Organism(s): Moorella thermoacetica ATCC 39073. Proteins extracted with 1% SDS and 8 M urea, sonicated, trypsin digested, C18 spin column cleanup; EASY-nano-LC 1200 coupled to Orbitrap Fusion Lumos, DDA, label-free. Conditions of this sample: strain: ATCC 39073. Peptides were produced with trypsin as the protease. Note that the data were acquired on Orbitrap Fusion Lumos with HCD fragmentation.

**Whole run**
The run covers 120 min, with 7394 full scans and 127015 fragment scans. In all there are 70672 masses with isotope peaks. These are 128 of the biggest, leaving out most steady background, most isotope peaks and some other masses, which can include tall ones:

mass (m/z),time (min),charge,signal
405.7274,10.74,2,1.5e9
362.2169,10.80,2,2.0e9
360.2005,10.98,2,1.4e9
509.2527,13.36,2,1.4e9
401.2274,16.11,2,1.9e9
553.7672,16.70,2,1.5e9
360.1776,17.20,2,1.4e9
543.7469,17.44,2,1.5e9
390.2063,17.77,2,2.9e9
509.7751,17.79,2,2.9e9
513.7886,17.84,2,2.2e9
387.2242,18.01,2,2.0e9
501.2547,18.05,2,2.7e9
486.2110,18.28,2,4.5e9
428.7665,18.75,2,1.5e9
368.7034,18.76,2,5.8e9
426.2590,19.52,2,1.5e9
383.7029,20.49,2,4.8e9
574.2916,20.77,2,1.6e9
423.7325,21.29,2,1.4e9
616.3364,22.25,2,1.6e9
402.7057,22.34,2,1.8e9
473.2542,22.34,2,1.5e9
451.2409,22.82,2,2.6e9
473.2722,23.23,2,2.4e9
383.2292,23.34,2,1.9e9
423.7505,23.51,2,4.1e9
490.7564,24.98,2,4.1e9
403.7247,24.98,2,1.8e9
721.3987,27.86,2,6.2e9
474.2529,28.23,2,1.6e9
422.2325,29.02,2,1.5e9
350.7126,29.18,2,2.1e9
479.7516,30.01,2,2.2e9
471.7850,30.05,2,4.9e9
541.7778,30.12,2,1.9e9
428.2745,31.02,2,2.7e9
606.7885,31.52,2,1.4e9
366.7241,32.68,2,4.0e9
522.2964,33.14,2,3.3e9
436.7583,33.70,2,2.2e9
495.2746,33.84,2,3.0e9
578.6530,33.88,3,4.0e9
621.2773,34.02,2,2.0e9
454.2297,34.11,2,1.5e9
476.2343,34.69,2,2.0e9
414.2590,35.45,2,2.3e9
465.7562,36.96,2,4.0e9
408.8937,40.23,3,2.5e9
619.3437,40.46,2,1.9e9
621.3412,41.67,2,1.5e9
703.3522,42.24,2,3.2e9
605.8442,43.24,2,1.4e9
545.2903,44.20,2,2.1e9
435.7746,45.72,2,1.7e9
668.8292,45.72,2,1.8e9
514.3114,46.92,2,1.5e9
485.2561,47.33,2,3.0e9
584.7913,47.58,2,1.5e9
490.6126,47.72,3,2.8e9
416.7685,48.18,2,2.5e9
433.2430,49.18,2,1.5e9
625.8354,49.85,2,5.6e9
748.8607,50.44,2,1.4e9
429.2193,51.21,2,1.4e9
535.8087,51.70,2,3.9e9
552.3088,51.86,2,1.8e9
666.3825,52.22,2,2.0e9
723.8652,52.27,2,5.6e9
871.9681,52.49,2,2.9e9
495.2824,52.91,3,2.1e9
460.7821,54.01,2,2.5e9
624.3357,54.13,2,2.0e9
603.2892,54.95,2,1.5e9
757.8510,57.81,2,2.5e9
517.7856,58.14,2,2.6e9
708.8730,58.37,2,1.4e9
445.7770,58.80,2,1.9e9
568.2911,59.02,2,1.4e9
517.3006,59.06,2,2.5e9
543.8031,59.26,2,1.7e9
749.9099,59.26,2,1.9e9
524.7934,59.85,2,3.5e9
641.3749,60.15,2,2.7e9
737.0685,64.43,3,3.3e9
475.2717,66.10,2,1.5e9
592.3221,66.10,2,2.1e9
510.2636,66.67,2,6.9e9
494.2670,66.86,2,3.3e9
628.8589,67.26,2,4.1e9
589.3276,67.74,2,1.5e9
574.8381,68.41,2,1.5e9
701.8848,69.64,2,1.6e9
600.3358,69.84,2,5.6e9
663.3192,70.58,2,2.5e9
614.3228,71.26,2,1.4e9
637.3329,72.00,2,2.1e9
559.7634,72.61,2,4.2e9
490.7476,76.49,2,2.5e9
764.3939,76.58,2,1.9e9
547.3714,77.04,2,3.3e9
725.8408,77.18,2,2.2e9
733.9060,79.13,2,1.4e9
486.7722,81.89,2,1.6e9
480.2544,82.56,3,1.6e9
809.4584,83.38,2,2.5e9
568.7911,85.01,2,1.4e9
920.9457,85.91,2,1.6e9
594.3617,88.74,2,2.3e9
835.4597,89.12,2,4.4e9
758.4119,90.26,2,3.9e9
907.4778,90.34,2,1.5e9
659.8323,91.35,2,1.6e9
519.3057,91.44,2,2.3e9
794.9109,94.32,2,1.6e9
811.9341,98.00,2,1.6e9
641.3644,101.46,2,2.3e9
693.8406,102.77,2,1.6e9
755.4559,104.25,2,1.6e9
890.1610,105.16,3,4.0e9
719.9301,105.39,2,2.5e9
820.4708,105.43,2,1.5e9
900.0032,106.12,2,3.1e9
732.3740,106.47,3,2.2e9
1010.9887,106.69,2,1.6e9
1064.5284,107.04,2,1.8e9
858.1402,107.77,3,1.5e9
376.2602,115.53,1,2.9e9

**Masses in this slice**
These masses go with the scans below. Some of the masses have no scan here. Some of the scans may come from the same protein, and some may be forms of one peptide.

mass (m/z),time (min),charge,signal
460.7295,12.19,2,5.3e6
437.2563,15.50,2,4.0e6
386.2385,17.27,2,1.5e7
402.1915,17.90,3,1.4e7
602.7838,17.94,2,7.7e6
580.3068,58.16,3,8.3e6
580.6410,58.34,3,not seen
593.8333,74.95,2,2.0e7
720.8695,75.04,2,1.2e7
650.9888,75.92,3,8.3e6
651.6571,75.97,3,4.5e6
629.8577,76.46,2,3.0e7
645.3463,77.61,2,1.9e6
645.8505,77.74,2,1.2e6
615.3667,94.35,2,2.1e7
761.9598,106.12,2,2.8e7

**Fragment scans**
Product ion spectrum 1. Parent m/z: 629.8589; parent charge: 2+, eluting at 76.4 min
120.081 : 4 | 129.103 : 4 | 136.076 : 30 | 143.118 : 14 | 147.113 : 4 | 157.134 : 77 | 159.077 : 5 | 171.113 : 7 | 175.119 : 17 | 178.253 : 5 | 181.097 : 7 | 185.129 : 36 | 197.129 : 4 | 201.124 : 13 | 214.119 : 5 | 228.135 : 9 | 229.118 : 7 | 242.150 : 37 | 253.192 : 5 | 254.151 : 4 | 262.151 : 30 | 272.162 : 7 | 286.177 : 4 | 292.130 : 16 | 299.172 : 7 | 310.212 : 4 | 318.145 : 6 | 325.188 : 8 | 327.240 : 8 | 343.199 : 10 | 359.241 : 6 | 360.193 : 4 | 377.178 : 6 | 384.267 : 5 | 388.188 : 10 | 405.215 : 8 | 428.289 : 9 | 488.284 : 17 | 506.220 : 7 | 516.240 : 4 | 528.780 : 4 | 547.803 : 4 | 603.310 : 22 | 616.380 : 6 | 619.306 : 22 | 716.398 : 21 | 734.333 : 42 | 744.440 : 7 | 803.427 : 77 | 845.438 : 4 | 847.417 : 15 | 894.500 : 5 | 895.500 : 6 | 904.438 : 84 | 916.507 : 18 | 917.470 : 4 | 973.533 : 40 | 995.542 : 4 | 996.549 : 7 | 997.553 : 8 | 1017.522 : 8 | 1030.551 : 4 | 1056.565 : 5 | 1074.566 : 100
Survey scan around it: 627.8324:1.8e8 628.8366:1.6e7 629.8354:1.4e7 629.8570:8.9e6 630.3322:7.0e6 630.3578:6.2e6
Leading candidate: AITGLSLDEALR
Certainty: 0.90
Runners-up: -
Protein: Anti-sigma-W factor RsiW (Moth_0959, Q2RJW5)
Matched peaks:
143.118  int(GL-CO)
157.134  a2
159.077  int(TG)
171.113  int(GL)
175.119  y1
185.129  b2
201.124  int(LS)
229.118  int(LD)
254.151  int(ITG-H2O)
272.162  int(ITG)
286.177  b3
325.188  b4-H2O
343.199  b4
359.241  y3
488.284  y4
603.310  y5
716.398  y6
803.427  y7
916.507  y8
973.533  y9
1056.565  y10-H2O
Further peaks fit a co-eluting peptide: ALGLGIDLEDSR [z=2] - b3 242.150, y2 262.151, y3 377.178, y4 506.220, y5 619.306, y6 734.333, y7 847.417, y8 904.438, y9 1017.522

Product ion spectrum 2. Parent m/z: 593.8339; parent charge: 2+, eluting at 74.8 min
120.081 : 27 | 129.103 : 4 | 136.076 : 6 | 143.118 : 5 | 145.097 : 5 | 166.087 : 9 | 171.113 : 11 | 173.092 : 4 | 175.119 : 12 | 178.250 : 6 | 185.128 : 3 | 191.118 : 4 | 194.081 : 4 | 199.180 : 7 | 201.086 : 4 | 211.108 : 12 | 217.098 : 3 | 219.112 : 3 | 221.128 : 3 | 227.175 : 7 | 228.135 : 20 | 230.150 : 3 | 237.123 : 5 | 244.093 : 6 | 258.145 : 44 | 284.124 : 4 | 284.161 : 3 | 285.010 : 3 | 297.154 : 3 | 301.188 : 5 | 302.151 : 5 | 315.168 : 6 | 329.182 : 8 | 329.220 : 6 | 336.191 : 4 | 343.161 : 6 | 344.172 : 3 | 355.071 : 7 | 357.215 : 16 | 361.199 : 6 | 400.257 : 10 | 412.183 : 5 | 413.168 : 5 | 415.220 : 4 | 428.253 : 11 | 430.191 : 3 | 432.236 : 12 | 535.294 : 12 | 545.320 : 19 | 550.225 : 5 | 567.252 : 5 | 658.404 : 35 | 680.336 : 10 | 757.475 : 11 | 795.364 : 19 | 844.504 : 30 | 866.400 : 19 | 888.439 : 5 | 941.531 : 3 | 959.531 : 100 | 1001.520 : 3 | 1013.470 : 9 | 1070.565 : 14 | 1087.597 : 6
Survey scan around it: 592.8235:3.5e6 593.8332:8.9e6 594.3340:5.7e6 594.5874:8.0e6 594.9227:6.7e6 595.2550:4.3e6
Leading candidate: VQDSVILAWR
Certainty: 0.99
Runners-up: -
Protein: Anti-sigma-W factor RsiW (Moth_0959, Q2RJW5)
Matched peaks:
175.119  y1
185.128  int(LA)
199.180  int(IL-CO)
211.108  b2-NH3
227.175  int(IL)
228.135  b2
244.093  int(QD)
315.168  a3
343.161  b3
344.172  y2-NH3
361.199  y2
412.183  b4-H2O
413.168  b4-NH3
415.220  int(DSVI)
430.191  b4
432.236  y3
535.294  y9-H2O++
545.320  y4
658.404  y5
757.475  y6
844.504  y7
959.531  y8
1070.565  y9-NH3
1087.597  y9

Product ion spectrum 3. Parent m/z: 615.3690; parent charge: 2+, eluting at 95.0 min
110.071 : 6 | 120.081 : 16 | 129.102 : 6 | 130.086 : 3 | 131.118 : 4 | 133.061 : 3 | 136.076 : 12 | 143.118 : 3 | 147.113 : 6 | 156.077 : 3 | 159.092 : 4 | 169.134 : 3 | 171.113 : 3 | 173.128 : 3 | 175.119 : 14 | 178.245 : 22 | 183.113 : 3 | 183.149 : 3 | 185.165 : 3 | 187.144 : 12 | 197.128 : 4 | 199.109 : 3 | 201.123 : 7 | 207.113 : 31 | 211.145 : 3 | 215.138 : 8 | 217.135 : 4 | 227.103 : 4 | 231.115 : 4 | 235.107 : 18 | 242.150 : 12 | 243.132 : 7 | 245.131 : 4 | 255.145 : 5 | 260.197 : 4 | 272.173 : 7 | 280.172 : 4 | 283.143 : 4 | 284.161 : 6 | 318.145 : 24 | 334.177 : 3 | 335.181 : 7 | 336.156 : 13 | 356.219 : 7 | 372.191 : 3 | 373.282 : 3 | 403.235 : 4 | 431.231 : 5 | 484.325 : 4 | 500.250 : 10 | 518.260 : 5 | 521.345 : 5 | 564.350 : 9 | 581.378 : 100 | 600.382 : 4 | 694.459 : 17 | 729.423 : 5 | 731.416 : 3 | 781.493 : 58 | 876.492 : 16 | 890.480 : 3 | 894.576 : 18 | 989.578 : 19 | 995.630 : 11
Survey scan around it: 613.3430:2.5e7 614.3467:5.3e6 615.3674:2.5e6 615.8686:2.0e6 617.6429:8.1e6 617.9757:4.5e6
Leading candidate: SFTLSIPPLVR
Certainty: 0.99
Runners-up: -
Protein: Anti-sigma-W factor RsiW (Moth_0959, Q2RJW5)
Matched peaks:
120.081  immonium F
173.128  int(LS-CO)
175.119  y1
183.113  int(LS-H2O)
183.149  int(IP-CO)
187.144  int(TL-CO)
197.128  int(TL-H2O)
201.123  int(LS)
207.113  a2
211.145  int(IP)
215.138  int(TL)
235.107  b2
318.145  b3-H2O
336.156  b3
431.231  b4-H2O
484.325  y4
518.260  b5-H2O
564.350  y5-NH3
581.378  y5
694.459  y6
781.493  y7
894.576  y8
995.630  y9

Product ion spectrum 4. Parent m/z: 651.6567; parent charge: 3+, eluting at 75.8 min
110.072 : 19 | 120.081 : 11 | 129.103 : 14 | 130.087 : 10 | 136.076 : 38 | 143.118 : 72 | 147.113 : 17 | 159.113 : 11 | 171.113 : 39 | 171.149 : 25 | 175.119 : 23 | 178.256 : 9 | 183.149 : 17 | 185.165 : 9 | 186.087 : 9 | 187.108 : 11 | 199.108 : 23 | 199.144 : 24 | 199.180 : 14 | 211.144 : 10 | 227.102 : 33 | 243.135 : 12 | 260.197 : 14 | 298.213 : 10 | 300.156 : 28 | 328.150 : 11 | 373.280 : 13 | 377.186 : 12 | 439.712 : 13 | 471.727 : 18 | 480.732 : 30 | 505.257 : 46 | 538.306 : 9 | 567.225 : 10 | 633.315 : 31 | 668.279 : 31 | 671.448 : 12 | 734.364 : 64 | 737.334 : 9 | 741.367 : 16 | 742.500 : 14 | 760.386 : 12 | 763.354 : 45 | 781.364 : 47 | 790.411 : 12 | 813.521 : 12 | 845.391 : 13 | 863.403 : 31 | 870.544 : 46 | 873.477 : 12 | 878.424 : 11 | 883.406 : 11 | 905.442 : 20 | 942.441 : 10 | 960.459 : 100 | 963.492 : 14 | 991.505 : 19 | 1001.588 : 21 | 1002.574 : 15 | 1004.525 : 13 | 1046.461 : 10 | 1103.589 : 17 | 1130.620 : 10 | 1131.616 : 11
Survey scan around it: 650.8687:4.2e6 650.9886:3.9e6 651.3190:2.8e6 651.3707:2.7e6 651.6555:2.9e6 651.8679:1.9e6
Leading candidate: DWQHTLPIPETQGMAAR as its M+2 isotope
Certainty: 0.99
Runners-up: -
Protein: Anti-sigma-W factor RsiW (Moth_0959, Q2RJW5)
Matched peaks:
110.072  immonium H
175.119  y1
183.149  int(LP-CO)
186.087  int(QG)
199.108  int(PE-CO)
211.144  int(LP)
227.102  int(PE)
328.150  int(PET)
439.712  b7++
471.727  y9-H2O++
480.732  y9++
505.257  y5
633.315  y6
668.279  b5
734.364  y7
763.354  b6-H2O
781.364  b6
845.391  y8-H2O
863.403  y8
878.424  b7
942.441  y9-H2O
960.459  y9
991.505  b8

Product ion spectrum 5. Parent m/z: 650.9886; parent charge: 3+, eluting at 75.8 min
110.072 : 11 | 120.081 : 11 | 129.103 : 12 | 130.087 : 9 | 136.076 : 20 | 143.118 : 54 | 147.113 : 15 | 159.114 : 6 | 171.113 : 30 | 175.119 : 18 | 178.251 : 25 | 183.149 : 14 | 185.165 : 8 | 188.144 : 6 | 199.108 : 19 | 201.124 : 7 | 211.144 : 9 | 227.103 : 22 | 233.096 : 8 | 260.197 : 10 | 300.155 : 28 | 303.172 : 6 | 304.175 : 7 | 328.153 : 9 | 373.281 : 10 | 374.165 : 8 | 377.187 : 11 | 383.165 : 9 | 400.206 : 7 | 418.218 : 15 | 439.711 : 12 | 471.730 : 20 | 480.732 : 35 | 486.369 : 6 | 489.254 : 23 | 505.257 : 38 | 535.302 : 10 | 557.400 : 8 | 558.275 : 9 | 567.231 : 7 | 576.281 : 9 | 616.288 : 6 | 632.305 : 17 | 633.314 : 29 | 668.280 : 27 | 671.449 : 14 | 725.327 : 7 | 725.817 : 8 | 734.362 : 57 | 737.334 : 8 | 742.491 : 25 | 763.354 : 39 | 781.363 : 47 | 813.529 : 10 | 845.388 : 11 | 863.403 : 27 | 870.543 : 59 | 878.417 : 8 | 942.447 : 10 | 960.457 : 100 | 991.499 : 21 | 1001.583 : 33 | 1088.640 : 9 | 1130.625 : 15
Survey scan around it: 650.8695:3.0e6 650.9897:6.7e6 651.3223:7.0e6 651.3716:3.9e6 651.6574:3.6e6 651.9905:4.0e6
Leading candidate: DWQHTLPIPETQGMAAR
Certainty: 0.99
Runners-up: -
Protein: Anti-sigma-W factor RsiW (Moth_0959, Q2RJW5)
Matched peaks:
110.072  immonium H
175.119  y1
183.149  int(LP-CO)
199.108  int(PE-CO)
211.144  int(LP)
227.103  int(PE)
328.153  int(PET)
439.711  b7++
471.730  y9-H2O++
480.732  y9++
505.257  y5
567.231  b4
616.288  y6-NH3
633.314  y6
668.280  b5
734.362  y7
763.354  b6-H2O
781.363  b6
845.388  y8-H2O
863.403  y8
878.417  b7
942.447  y9-H2O
960.457  y9
991.499  b8

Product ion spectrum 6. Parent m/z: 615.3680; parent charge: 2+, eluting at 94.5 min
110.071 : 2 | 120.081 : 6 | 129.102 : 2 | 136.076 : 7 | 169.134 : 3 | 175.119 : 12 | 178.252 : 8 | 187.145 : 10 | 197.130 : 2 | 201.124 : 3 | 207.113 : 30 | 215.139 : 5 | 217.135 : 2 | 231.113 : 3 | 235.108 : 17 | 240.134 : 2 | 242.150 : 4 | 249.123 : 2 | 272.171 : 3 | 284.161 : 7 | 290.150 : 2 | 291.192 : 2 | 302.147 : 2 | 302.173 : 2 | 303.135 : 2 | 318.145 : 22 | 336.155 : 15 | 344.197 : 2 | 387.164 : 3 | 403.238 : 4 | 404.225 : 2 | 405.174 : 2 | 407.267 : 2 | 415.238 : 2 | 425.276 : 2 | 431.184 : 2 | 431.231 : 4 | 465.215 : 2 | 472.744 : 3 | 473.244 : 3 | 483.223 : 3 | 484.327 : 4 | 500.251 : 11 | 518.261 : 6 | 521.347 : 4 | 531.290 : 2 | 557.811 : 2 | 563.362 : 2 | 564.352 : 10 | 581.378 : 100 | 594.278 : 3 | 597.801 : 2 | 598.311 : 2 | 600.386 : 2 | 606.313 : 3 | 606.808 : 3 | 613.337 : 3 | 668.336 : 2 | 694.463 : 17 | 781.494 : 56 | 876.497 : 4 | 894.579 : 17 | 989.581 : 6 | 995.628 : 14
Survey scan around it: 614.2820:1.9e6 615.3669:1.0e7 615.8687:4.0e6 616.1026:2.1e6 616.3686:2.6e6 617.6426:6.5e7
Same precursor as scan 3 and at about the same time. The peaks in common include that scan's b3, y1, y4, y5, y6, y7, y8 and y9.
Leading candidate: SFTLSIPPLVR
Certainty: 0.99
Runners-up: -
Protein: Anti-sigma-W factor RsiW (Moth_0959, Q2RJW5)
Matched peaks:
120.081  immonium F
175.119  y1
187.145  int(TL-CO)
197.130  int(TL-H2O)
201.124  int(LS)
207.113  a2
215.139  int(TL)
231.113  int(FT-H2O)
235.108  b2
249.123  int(FT)
284.161  int(TLS-H2O)
291.192  y5++
302.173  int(TLS)
318.145  b3-H2O
336.155  b3
407.267  int(PPLV)
431.231  b4-H2O
484.327  y4
518.261  b5-H2O
564.352  y5-NH3
581.378  y5
694.463  y6
781.494  y7
894.579  y8
995.628  y9

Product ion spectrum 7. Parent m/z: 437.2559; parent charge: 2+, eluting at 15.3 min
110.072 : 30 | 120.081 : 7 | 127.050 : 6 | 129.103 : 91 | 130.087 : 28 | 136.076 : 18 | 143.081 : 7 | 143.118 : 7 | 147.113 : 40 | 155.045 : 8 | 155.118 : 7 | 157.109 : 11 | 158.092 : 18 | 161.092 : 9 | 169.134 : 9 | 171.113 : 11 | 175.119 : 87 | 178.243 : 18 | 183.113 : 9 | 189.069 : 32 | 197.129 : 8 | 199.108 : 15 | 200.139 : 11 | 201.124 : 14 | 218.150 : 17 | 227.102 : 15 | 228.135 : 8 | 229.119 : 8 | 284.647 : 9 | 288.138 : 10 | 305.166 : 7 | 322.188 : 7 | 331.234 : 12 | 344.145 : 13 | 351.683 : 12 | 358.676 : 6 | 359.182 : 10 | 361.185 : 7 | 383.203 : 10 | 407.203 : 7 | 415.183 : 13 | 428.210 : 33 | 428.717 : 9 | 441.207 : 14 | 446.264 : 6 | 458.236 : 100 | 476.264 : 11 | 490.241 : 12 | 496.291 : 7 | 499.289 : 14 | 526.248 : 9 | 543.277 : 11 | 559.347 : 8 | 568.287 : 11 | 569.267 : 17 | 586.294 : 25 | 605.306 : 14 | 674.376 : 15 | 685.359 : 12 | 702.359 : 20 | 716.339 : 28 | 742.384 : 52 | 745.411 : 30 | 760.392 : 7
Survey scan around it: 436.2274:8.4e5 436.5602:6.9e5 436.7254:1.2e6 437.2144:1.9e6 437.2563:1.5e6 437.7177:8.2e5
Leading candidate: KADLDLAK
Certainty: 0.99
Runners-up: -
Protein: Transcriptional regulator, XRE family (Moth_0279, Q2RLS6)
Matched peaks:
129.103  y1-H2O
130.087  y1-NH3
147.113  y1
183.113  b2-NH3
200.139  b2
201.124  y2-NH3
218.150  y2
331.234  y3
446.264  y4
526.248  b5-NH3
543.277  b5
559.347  y5
674.376  y6
745.411  y7

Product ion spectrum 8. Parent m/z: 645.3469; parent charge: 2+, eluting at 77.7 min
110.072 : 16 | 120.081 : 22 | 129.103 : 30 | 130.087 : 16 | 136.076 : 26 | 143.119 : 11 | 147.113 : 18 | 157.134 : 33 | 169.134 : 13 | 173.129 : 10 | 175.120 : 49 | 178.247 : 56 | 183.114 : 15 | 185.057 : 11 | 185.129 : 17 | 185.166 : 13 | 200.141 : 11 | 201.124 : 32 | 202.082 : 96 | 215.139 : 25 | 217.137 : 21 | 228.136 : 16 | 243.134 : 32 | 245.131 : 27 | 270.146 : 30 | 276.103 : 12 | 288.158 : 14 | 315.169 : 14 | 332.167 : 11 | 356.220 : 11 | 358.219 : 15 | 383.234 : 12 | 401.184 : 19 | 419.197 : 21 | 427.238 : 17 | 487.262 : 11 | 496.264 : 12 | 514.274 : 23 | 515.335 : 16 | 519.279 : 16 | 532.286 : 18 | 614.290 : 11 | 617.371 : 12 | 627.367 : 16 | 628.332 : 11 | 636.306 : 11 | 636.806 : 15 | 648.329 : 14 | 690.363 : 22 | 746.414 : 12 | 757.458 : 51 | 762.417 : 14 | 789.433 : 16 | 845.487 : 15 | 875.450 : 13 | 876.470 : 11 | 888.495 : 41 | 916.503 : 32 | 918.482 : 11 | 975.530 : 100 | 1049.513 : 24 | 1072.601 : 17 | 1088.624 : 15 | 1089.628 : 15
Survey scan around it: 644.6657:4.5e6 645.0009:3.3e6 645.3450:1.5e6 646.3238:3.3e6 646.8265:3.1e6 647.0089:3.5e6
Leading candidate: SNISMIELNLR
Certainty: 0.99
Runners-up: -
Protein: Transcriptional regulator, XRE family (Moth_0279, Q2RLS6)
Matched peaks:
175.120  y1
185.057  b2-NH3
202.082  b2
315.169  b3
332.167  int(ISM)
356.220  int(IEL)
487.262  int(MIEL)
515.335  y4
757.458  y6
888.495  y7
975.530  y8
1088.624  y9
1089.628  y9 13C

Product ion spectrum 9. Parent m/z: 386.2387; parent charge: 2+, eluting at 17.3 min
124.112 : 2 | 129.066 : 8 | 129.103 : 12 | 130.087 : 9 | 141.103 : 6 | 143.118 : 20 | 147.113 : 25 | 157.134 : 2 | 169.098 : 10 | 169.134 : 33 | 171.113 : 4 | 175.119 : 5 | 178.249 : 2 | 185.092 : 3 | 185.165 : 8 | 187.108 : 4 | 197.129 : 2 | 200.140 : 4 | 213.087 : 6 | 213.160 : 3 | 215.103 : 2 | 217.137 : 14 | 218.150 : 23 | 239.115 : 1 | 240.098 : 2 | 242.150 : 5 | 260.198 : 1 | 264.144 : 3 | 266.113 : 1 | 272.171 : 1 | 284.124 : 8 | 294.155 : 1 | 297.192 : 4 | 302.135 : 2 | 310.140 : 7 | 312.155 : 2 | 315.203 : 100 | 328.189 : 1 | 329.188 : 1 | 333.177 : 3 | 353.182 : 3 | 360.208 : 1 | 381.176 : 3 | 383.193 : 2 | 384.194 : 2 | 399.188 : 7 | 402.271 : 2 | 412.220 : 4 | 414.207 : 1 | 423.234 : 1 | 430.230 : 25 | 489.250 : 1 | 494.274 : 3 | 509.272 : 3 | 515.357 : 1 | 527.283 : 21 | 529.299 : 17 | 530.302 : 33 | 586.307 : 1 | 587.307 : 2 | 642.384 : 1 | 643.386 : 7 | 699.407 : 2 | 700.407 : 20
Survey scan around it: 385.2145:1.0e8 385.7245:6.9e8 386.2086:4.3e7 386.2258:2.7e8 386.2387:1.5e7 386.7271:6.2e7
Leading candidate: QQLAAIK
Certainty: 0.90
Runners-up: -
Protein: Anti-sigma-W factor RsiW (Moth_0959, Q2RJW5)
Matched peaks:
129.103  y1-H2O
130.087  y1-NH3
147.113  y1
239.115  b2-H2O
240.098  b2-NH3
260.198  y2
353.182  b3-NH3
402.271  y4
423.234  b4-H2O
494.274  b5-H2O
515.357  y5
Further peaks fit a co-eluting peptide: AGIVDPAK [z=2] - b2 129.066, y2 218.150, b3 242.150, y3 315.203, y4 430.230, y5 529.299, y6 642.384, y7 699.407

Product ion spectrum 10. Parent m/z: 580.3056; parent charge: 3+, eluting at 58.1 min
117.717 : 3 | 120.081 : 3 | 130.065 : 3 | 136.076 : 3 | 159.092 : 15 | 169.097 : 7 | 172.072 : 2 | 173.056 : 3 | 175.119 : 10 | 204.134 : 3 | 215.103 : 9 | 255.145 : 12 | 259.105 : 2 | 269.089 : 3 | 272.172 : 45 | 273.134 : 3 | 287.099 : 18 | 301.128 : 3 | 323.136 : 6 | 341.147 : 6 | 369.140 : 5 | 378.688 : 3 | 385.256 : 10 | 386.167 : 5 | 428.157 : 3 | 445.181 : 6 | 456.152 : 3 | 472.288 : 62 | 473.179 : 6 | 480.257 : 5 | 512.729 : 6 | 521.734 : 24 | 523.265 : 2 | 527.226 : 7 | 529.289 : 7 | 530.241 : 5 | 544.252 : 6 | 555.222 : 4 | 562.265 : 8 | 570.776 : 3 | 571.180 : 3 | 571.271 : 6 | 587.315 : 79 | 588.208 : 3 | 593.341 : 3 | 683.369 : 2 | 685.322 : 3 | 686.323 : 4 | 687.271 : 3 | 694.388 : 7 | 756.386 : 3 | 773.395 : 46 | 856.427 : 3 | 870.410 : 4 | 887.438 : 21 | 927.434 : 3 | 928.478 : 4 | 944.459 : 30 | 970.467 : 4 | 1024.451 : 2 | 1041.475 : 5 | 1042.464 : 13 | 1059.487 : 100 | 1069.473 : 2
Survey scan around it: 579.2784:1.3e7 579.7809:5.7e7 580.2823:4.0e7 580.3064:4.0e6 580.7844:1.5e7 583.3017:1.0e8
Leading candidate: RPFQPGQSFTIYAAR
Certainty: 0.45
Runners-up: RPFQPGQSFTLYAAR, 0.45
Protein: Anti-sigma-W factor RsiW (Moth_0959, Q2RJW5)
Matched peaks, taking the likeliest candidate:
120.081  immonium F
136.076  immonium Y
175.119  y1
480.257  y4
523.265  b9++
529.289  b4
593.341  y5
683.369  b6
694.388  y6

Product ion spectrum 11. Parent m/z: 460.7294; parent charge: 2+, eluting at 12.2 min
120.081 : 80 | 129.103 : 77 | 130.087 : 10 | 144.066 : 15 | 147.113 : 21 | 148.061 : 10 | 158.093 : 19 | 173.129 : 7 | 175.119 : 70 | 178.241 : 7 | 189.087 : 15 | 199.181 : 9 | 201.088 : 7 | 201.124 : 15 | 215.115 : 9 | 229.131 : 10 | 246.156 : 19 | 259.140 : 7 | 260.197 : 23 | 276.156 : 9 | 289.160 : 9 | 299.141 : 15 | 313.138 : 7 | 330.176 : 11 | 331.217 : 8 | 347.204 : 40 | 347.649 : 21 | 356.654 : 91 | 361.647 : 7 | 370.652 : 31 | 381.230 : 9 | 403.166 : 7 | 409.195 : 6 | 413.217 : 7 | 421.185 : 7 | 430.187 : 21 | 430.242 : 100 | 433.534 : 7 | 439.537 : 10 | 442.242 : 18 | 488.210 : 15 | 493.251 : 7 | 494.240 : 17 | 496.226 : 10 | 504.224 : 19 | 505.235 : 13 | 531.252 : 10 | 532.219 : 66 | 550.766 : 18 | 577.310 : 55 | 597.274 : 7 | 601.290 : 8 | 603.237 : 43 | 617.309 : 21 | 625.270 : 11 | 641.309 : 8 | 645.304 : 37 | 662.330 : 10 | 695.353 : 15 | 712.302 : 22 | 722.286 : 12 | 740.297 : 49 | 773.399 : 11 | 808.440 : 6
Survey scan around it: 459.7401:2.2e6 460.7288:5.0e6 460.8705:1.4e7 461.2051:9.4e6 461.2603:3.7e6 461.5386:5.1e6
Leading candidate: no peptide assigned
A peptide near this m/z would explain some peaks: DTDRDHFM(ox)TAR [z=3] - y1 175.119, y2 246.156, y3 347.204, b4 488.210, y4 494.240, b5 603.237, y5 641.309, b6 740.297

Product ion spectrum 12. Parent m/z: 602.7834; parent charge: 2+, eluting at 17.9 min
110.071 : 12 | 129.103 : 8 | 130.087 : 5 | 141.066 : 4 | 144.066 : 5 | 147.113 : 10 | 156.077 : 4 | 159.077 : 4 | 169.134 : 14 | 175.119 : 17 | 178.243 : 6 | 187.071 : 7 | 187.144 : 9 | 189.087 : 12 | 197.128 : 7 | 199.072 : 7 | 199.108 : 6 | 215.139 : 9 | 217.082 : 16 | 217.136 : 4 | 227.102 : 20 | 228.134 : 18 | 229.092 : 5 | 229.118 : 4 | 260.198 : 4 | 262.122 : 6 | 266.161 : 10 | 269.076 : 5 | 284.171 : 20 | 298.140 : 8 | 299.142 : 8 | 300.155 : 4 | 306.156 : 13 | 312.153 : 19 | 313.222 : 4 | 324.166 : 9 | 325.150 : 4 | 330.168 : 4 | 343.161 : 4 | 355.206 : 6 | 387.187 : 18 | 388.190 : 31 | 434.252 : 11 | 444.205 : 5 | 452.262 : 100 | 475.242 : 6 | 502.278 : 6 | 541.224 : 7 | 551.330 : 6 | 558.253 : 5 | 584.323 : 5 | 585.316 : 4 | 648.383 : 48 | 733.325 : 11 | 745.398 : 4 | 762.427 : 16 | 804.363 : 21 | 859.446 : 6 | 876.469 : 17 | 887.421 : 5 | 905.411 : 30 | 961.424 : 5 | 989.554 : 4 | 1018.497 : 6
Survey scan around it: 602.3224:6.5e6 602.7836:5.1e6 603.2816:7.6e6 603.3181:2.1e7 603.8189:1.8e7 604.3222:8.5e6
Leading candidate: GEITAEEYHR
Certainty: 0.99
Runners-up: -
Protein: SHOCT domain-containing protein (Moth_0713, Q2RKK8)
Matched peaks:
110.071  immonium H
159.077  a2
175.119  y1
187.071  b2
300.155  b3
444.205  y7-H2O++
475.242  y3
733.325  y5
804.363  y6
905.411  y7
1018.497  y8
Further peaks fit a co-eluting peptide: DTLNNPVPAHK [z=2] - y1 147.113, b2 217.082, y2 284.171, b3 330.168, y3 355.206, y4 452.262, y5 551.330, b5 558.253, y6 648.383, y7 762.427, y8 876.469, y9 989.554

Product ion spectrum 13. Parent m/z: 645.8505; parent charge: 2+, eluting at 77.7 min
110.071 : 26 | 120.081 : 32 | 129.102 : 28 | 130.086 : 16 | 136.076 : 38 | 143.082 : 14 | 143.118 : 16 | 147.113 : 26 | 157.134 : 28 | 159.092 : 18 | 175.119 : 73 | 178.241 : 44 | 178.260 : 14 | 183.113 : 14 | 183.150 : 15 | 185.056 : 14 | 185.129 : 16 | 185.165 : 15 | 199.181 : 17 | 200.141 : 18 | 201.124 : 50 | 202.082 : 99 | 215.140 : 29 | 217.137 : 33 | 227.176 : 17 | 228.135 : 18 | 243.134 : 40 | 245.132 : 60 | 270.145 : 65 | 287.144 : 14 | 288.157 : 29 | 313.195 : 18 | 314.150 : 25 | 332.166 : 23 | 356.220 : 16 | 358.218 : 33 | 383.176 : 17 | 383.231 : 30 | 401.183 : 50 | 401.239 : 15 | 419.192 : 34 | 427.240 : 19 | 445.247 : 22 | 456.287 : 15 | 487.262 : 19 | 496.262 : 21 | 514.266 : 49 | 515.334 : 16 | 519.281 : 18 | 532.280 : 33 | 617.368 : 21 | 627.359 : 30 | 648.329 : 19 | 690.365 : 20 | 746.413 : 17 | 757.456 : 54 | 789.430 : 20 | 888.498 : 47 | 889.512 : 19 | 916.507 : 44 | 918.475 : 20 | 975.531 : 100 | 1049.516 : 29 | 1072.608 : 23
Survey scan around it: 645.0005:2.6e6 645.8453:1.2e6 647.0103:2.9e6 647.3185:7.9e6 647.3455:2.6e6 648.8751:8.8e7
Leading candidate: SNISMIELNLR as its M+1 isotope
Certainty: 0.99
Runners-up: -
Protein: Transcriptional regulator, XRE family (Moth_0279, Q2RLS6)
Matched peaks:
175.119  y1
185.056  b2-NH3
202.082  b2
332.166  int(ISM)
356.220  int(IEL)
445.247  int(ISMI)
487.262  int(MIEL)
515.334  y4
757.456  y6
888.498  y7
975.531  y8

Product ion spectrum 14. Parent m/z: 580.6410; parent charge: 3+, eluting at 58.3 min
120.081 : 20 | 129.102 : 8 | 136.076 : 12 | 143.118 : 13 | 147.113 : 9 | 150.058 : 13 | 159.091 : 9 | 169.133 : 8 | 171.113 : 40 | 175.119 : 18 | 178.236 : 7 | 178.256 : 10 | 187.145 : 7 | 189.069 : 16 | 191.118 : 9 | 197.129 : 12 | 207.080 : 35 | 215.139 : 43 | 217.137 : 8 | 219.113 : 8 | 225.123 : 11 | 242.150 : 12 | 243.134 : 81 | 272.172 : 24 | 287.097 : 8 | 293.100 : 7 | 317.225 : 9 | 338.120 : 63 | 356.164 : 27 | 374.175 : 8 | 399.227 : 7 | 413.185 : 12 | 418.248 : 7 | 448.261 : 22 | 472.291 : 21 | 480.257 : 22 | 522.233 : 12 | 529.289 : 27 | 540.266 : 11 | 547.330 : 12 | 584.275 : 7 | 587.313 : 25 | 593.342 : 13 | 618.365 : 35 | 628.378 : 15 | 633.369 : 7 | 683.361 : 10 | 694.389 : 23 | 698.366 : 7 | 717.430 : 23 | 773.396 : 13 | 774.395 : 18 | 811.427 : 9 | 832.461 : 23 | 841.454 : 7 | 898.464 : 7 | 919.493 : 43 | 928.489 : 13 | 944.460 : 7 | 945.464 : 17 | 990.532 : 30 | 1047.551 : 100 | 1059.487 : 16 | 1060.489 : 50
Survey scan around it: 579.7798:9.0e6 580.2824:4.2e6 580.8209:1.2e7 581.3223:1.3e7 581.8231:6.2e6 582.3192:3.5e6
Leading candidate: RPFQPGQSFTIYAAR as its M+1 isotope
Certainty: 0.50
Runners-up: RPFQPGQSFTLYAAR as its M+1 isotope, 0.50
Protein: Anti-sigma-W factor RsiW (Moth_0959, Q2RJW5)
Matched peaks, taking the likeliest candidate:
120.081  immonium F
136.076  immonium Y
175.119  y1
480.257  y4
529.289  b4
593.342  y5
683.361  b6
694.389  y6
811.427  b7
841.454  y7
928.489  y8

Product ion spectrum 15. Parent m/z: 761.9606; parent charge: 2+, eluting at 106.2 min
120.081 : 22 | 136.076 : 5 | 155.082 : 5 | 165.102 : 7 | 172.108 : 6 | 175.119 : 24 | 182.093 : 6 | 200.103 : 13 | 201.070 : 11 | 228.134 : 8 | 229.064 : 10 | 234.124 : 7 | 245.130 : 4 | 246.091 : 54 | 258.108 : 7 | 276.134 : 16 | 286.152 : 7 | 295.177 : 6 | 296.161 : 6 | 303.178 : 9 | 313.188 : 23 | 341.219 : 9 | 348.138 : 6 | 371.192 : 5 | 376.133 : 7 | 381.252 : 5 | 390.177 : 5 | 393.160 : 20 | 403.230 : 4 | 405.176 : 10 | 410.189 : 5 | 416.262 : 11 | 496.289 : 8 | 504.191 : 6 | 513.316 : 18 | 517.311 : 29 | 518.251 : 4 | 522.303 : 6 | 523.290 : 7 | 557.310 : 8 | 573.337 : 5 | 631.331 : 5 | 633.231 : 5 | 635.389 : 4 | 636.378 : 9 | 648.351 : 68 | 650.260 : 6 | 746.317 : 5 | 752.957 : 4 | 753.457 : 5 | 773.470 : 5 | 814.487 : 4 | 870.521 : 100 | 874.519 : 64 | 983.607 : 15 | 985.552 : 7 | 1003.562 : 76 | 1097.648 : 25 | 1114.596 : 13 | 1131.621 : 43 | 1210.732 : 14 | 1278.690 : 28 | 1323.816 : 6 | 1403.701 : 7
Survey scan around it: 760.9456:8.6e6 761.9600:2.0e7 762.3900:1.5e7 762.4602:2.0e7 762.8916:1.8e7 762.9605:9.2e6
Leading candidate: QALLNLPFLPAGLR
Certainty: 0.99
Runners-up: -
Protein: Anti-sigma-W factor RsiW (Moth_0959, Q2RJW5)
Matched peaks:
120.081  immonium F
172.108  a2
175.119  y1
182.093  b2-H2O
200.103  b2
295.177  b3-H2O
296.161  b3-NH3
313.188  b3
341.219  int(LLN)
416.262  y4
496.289  y5-NH3
513.316  y5
522.303  b5-H2O
523.290  b5-NH3
635.389  b6-H2O
636.378  b6-NH3
752.957  parent-H2O++
753.457  parent-H2O++ 13C
773.470  y7
870.521  y8
983.607  y9
1097.648  y10
1210.732  y11
1323.816  y12
Further peaks fit a co-eluting peptide: MNFQELIMTLQR [z=2] - b2 246.091, y2 303.178, b3 393.160, y4 517.311, y5 648.351, b5 650.260, y7 874.519, y8 1003.562, y9 1131.621, y10 1278.690

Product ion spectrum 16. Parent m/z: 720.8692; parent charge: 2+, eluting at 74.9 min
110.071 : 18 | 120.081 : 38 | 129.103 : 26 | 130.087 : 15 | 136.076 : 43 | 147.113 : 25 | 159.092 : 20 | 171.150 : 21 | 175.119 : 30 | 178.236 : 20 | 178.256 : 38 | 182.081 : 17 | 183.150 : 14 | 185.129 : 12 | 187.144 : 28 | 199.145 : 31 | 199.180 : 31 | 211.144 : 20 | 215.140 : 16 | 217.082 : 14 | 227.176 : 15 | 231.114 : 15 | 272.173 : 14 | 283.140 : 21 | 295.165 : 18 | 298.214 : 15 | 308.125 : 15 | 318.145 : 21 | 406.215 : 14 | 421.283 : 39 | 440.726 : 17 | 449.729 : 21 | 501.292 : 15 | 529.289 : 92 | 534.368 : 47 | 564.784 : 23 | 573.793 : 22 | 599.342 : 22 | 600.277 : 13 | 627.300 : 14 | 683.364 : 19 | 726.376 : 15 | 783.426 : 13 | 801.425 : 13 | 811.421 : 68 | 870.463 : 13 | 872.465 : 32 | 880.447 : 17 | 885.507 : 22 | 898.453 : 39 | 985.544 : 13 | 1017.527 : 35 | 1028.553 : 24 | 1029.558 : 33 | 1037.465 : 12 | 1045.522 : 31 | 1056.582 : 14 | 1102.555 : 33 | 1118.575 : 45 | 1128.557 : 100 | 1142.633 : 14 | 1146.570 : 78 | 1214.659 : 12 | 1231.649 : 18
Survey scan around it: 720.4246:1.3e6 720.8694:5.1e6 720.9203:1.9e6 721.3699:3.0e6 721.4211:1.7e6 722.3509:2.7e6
Leading candidate: RPFQPGQSFTIY
Certainty: 0.50
Runners-up: RPFQPGQSFTLY, 0.50
Protein: Anti-sigma-W factor RsiW (Moth_0959, Q2RJW5)
Matched peaks, taking the likeliest candidate:
120.081  immonium F
136.076  immonium Y
182.081  y1
283.140  int(QPG)
295.165  y2
406.215  b7++
440.726  b8-H2O++
449.729  b8++
501.292  a4
529.289  b4
564.784  b10-H2O++
573.793  b10++
683.364  b6
783.426  a7
811.421  b7
870.463  a8
880.447  b8-H2O
898.453  b8
1017.527  a9
1045.522  b9
1118.575  a10
1128.557  b10-H2O
1146.570  b10

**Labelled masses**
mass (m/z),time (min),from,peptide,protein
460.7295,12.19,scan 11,not assigned,-
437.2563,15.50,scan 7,KADLDLAK,"Transcriptional regulator, XRE family (Q2RLS6)"
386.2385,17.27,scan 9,QQLAAIK,Anti-sigma-W factor RsiW (Q2RJW5)
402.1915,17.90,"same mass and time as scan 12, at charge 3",GEITAEEYHR,SHOCT domain-containing protein (Q2RKK8)
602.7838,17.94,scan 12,GEITAEEYHR,SHOCT domain-containing protein (Q2RKK8)
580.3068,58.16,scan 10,RPFQPGQSFTIYAAR (I or L uncertain),Anti-sigma-W factor RsiW (Q2RJW5)
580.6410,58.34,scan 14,RPFQPGQSFTIYAAR as its M+1 isotope (I or L uncertain),Anti-sigma-W factor RsiW (Q2RJW5)
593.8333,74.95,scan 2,VQDSVILAWR,Anti-sigma-W factor RsiW (Q2RJW5)
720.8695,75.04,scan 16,RPFQPGQSFTIY (I or L uncertain),Anti-sigma-W factor RsiW (Q2RJW5)
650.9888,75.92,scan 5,DWQHTLPIPETQGMAAR,Anti-sigma-W factor RsiW (Q2RJW5)
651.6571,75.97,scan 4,DWQHTLPIPETQGMAAR as its M+2 isotope,Anti-sigma-W factor RsiW (Q2RJW5)
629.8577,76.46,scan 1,AITGLSLDEALR,Anti-sigma-W factor RsiW (Q2RJW5)
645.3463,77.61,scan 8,SNISMIELNLR,"Transcriptional regulator, XRE family (Q2RLS6)"
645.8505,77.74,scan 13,SNISMIELNLR as its M+1 isotope,"Transcriptional regulator, XRE family (Q2RLS6)"
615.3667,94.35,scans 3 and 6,SFTLSIPPLVR,Anti-sigma-W factor RsiW (Q2RJW5)
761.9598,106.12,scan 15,QALLNLPFLPAGLR,Anti-sigma-W factor RsiW (Q2RJW5)

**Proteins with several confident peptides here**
- Scans 1, 2, 3, 4, 5, 6, 9, 10, 14, 15 and 16: 8 peptides of Anti-sigma-W factor RsiW (Moth_0959, Q2RJW5). These scans cover residues 240-250, 256-270, 287-324, 349-358 and 365-376 of its 382 residues.
- Scans 7, 8 and 13: 2 peptides of Transcriptional regulator, XRE family (Moth_0279, Q2RLS6). These scans cover residues 27-45 of its 82 residues.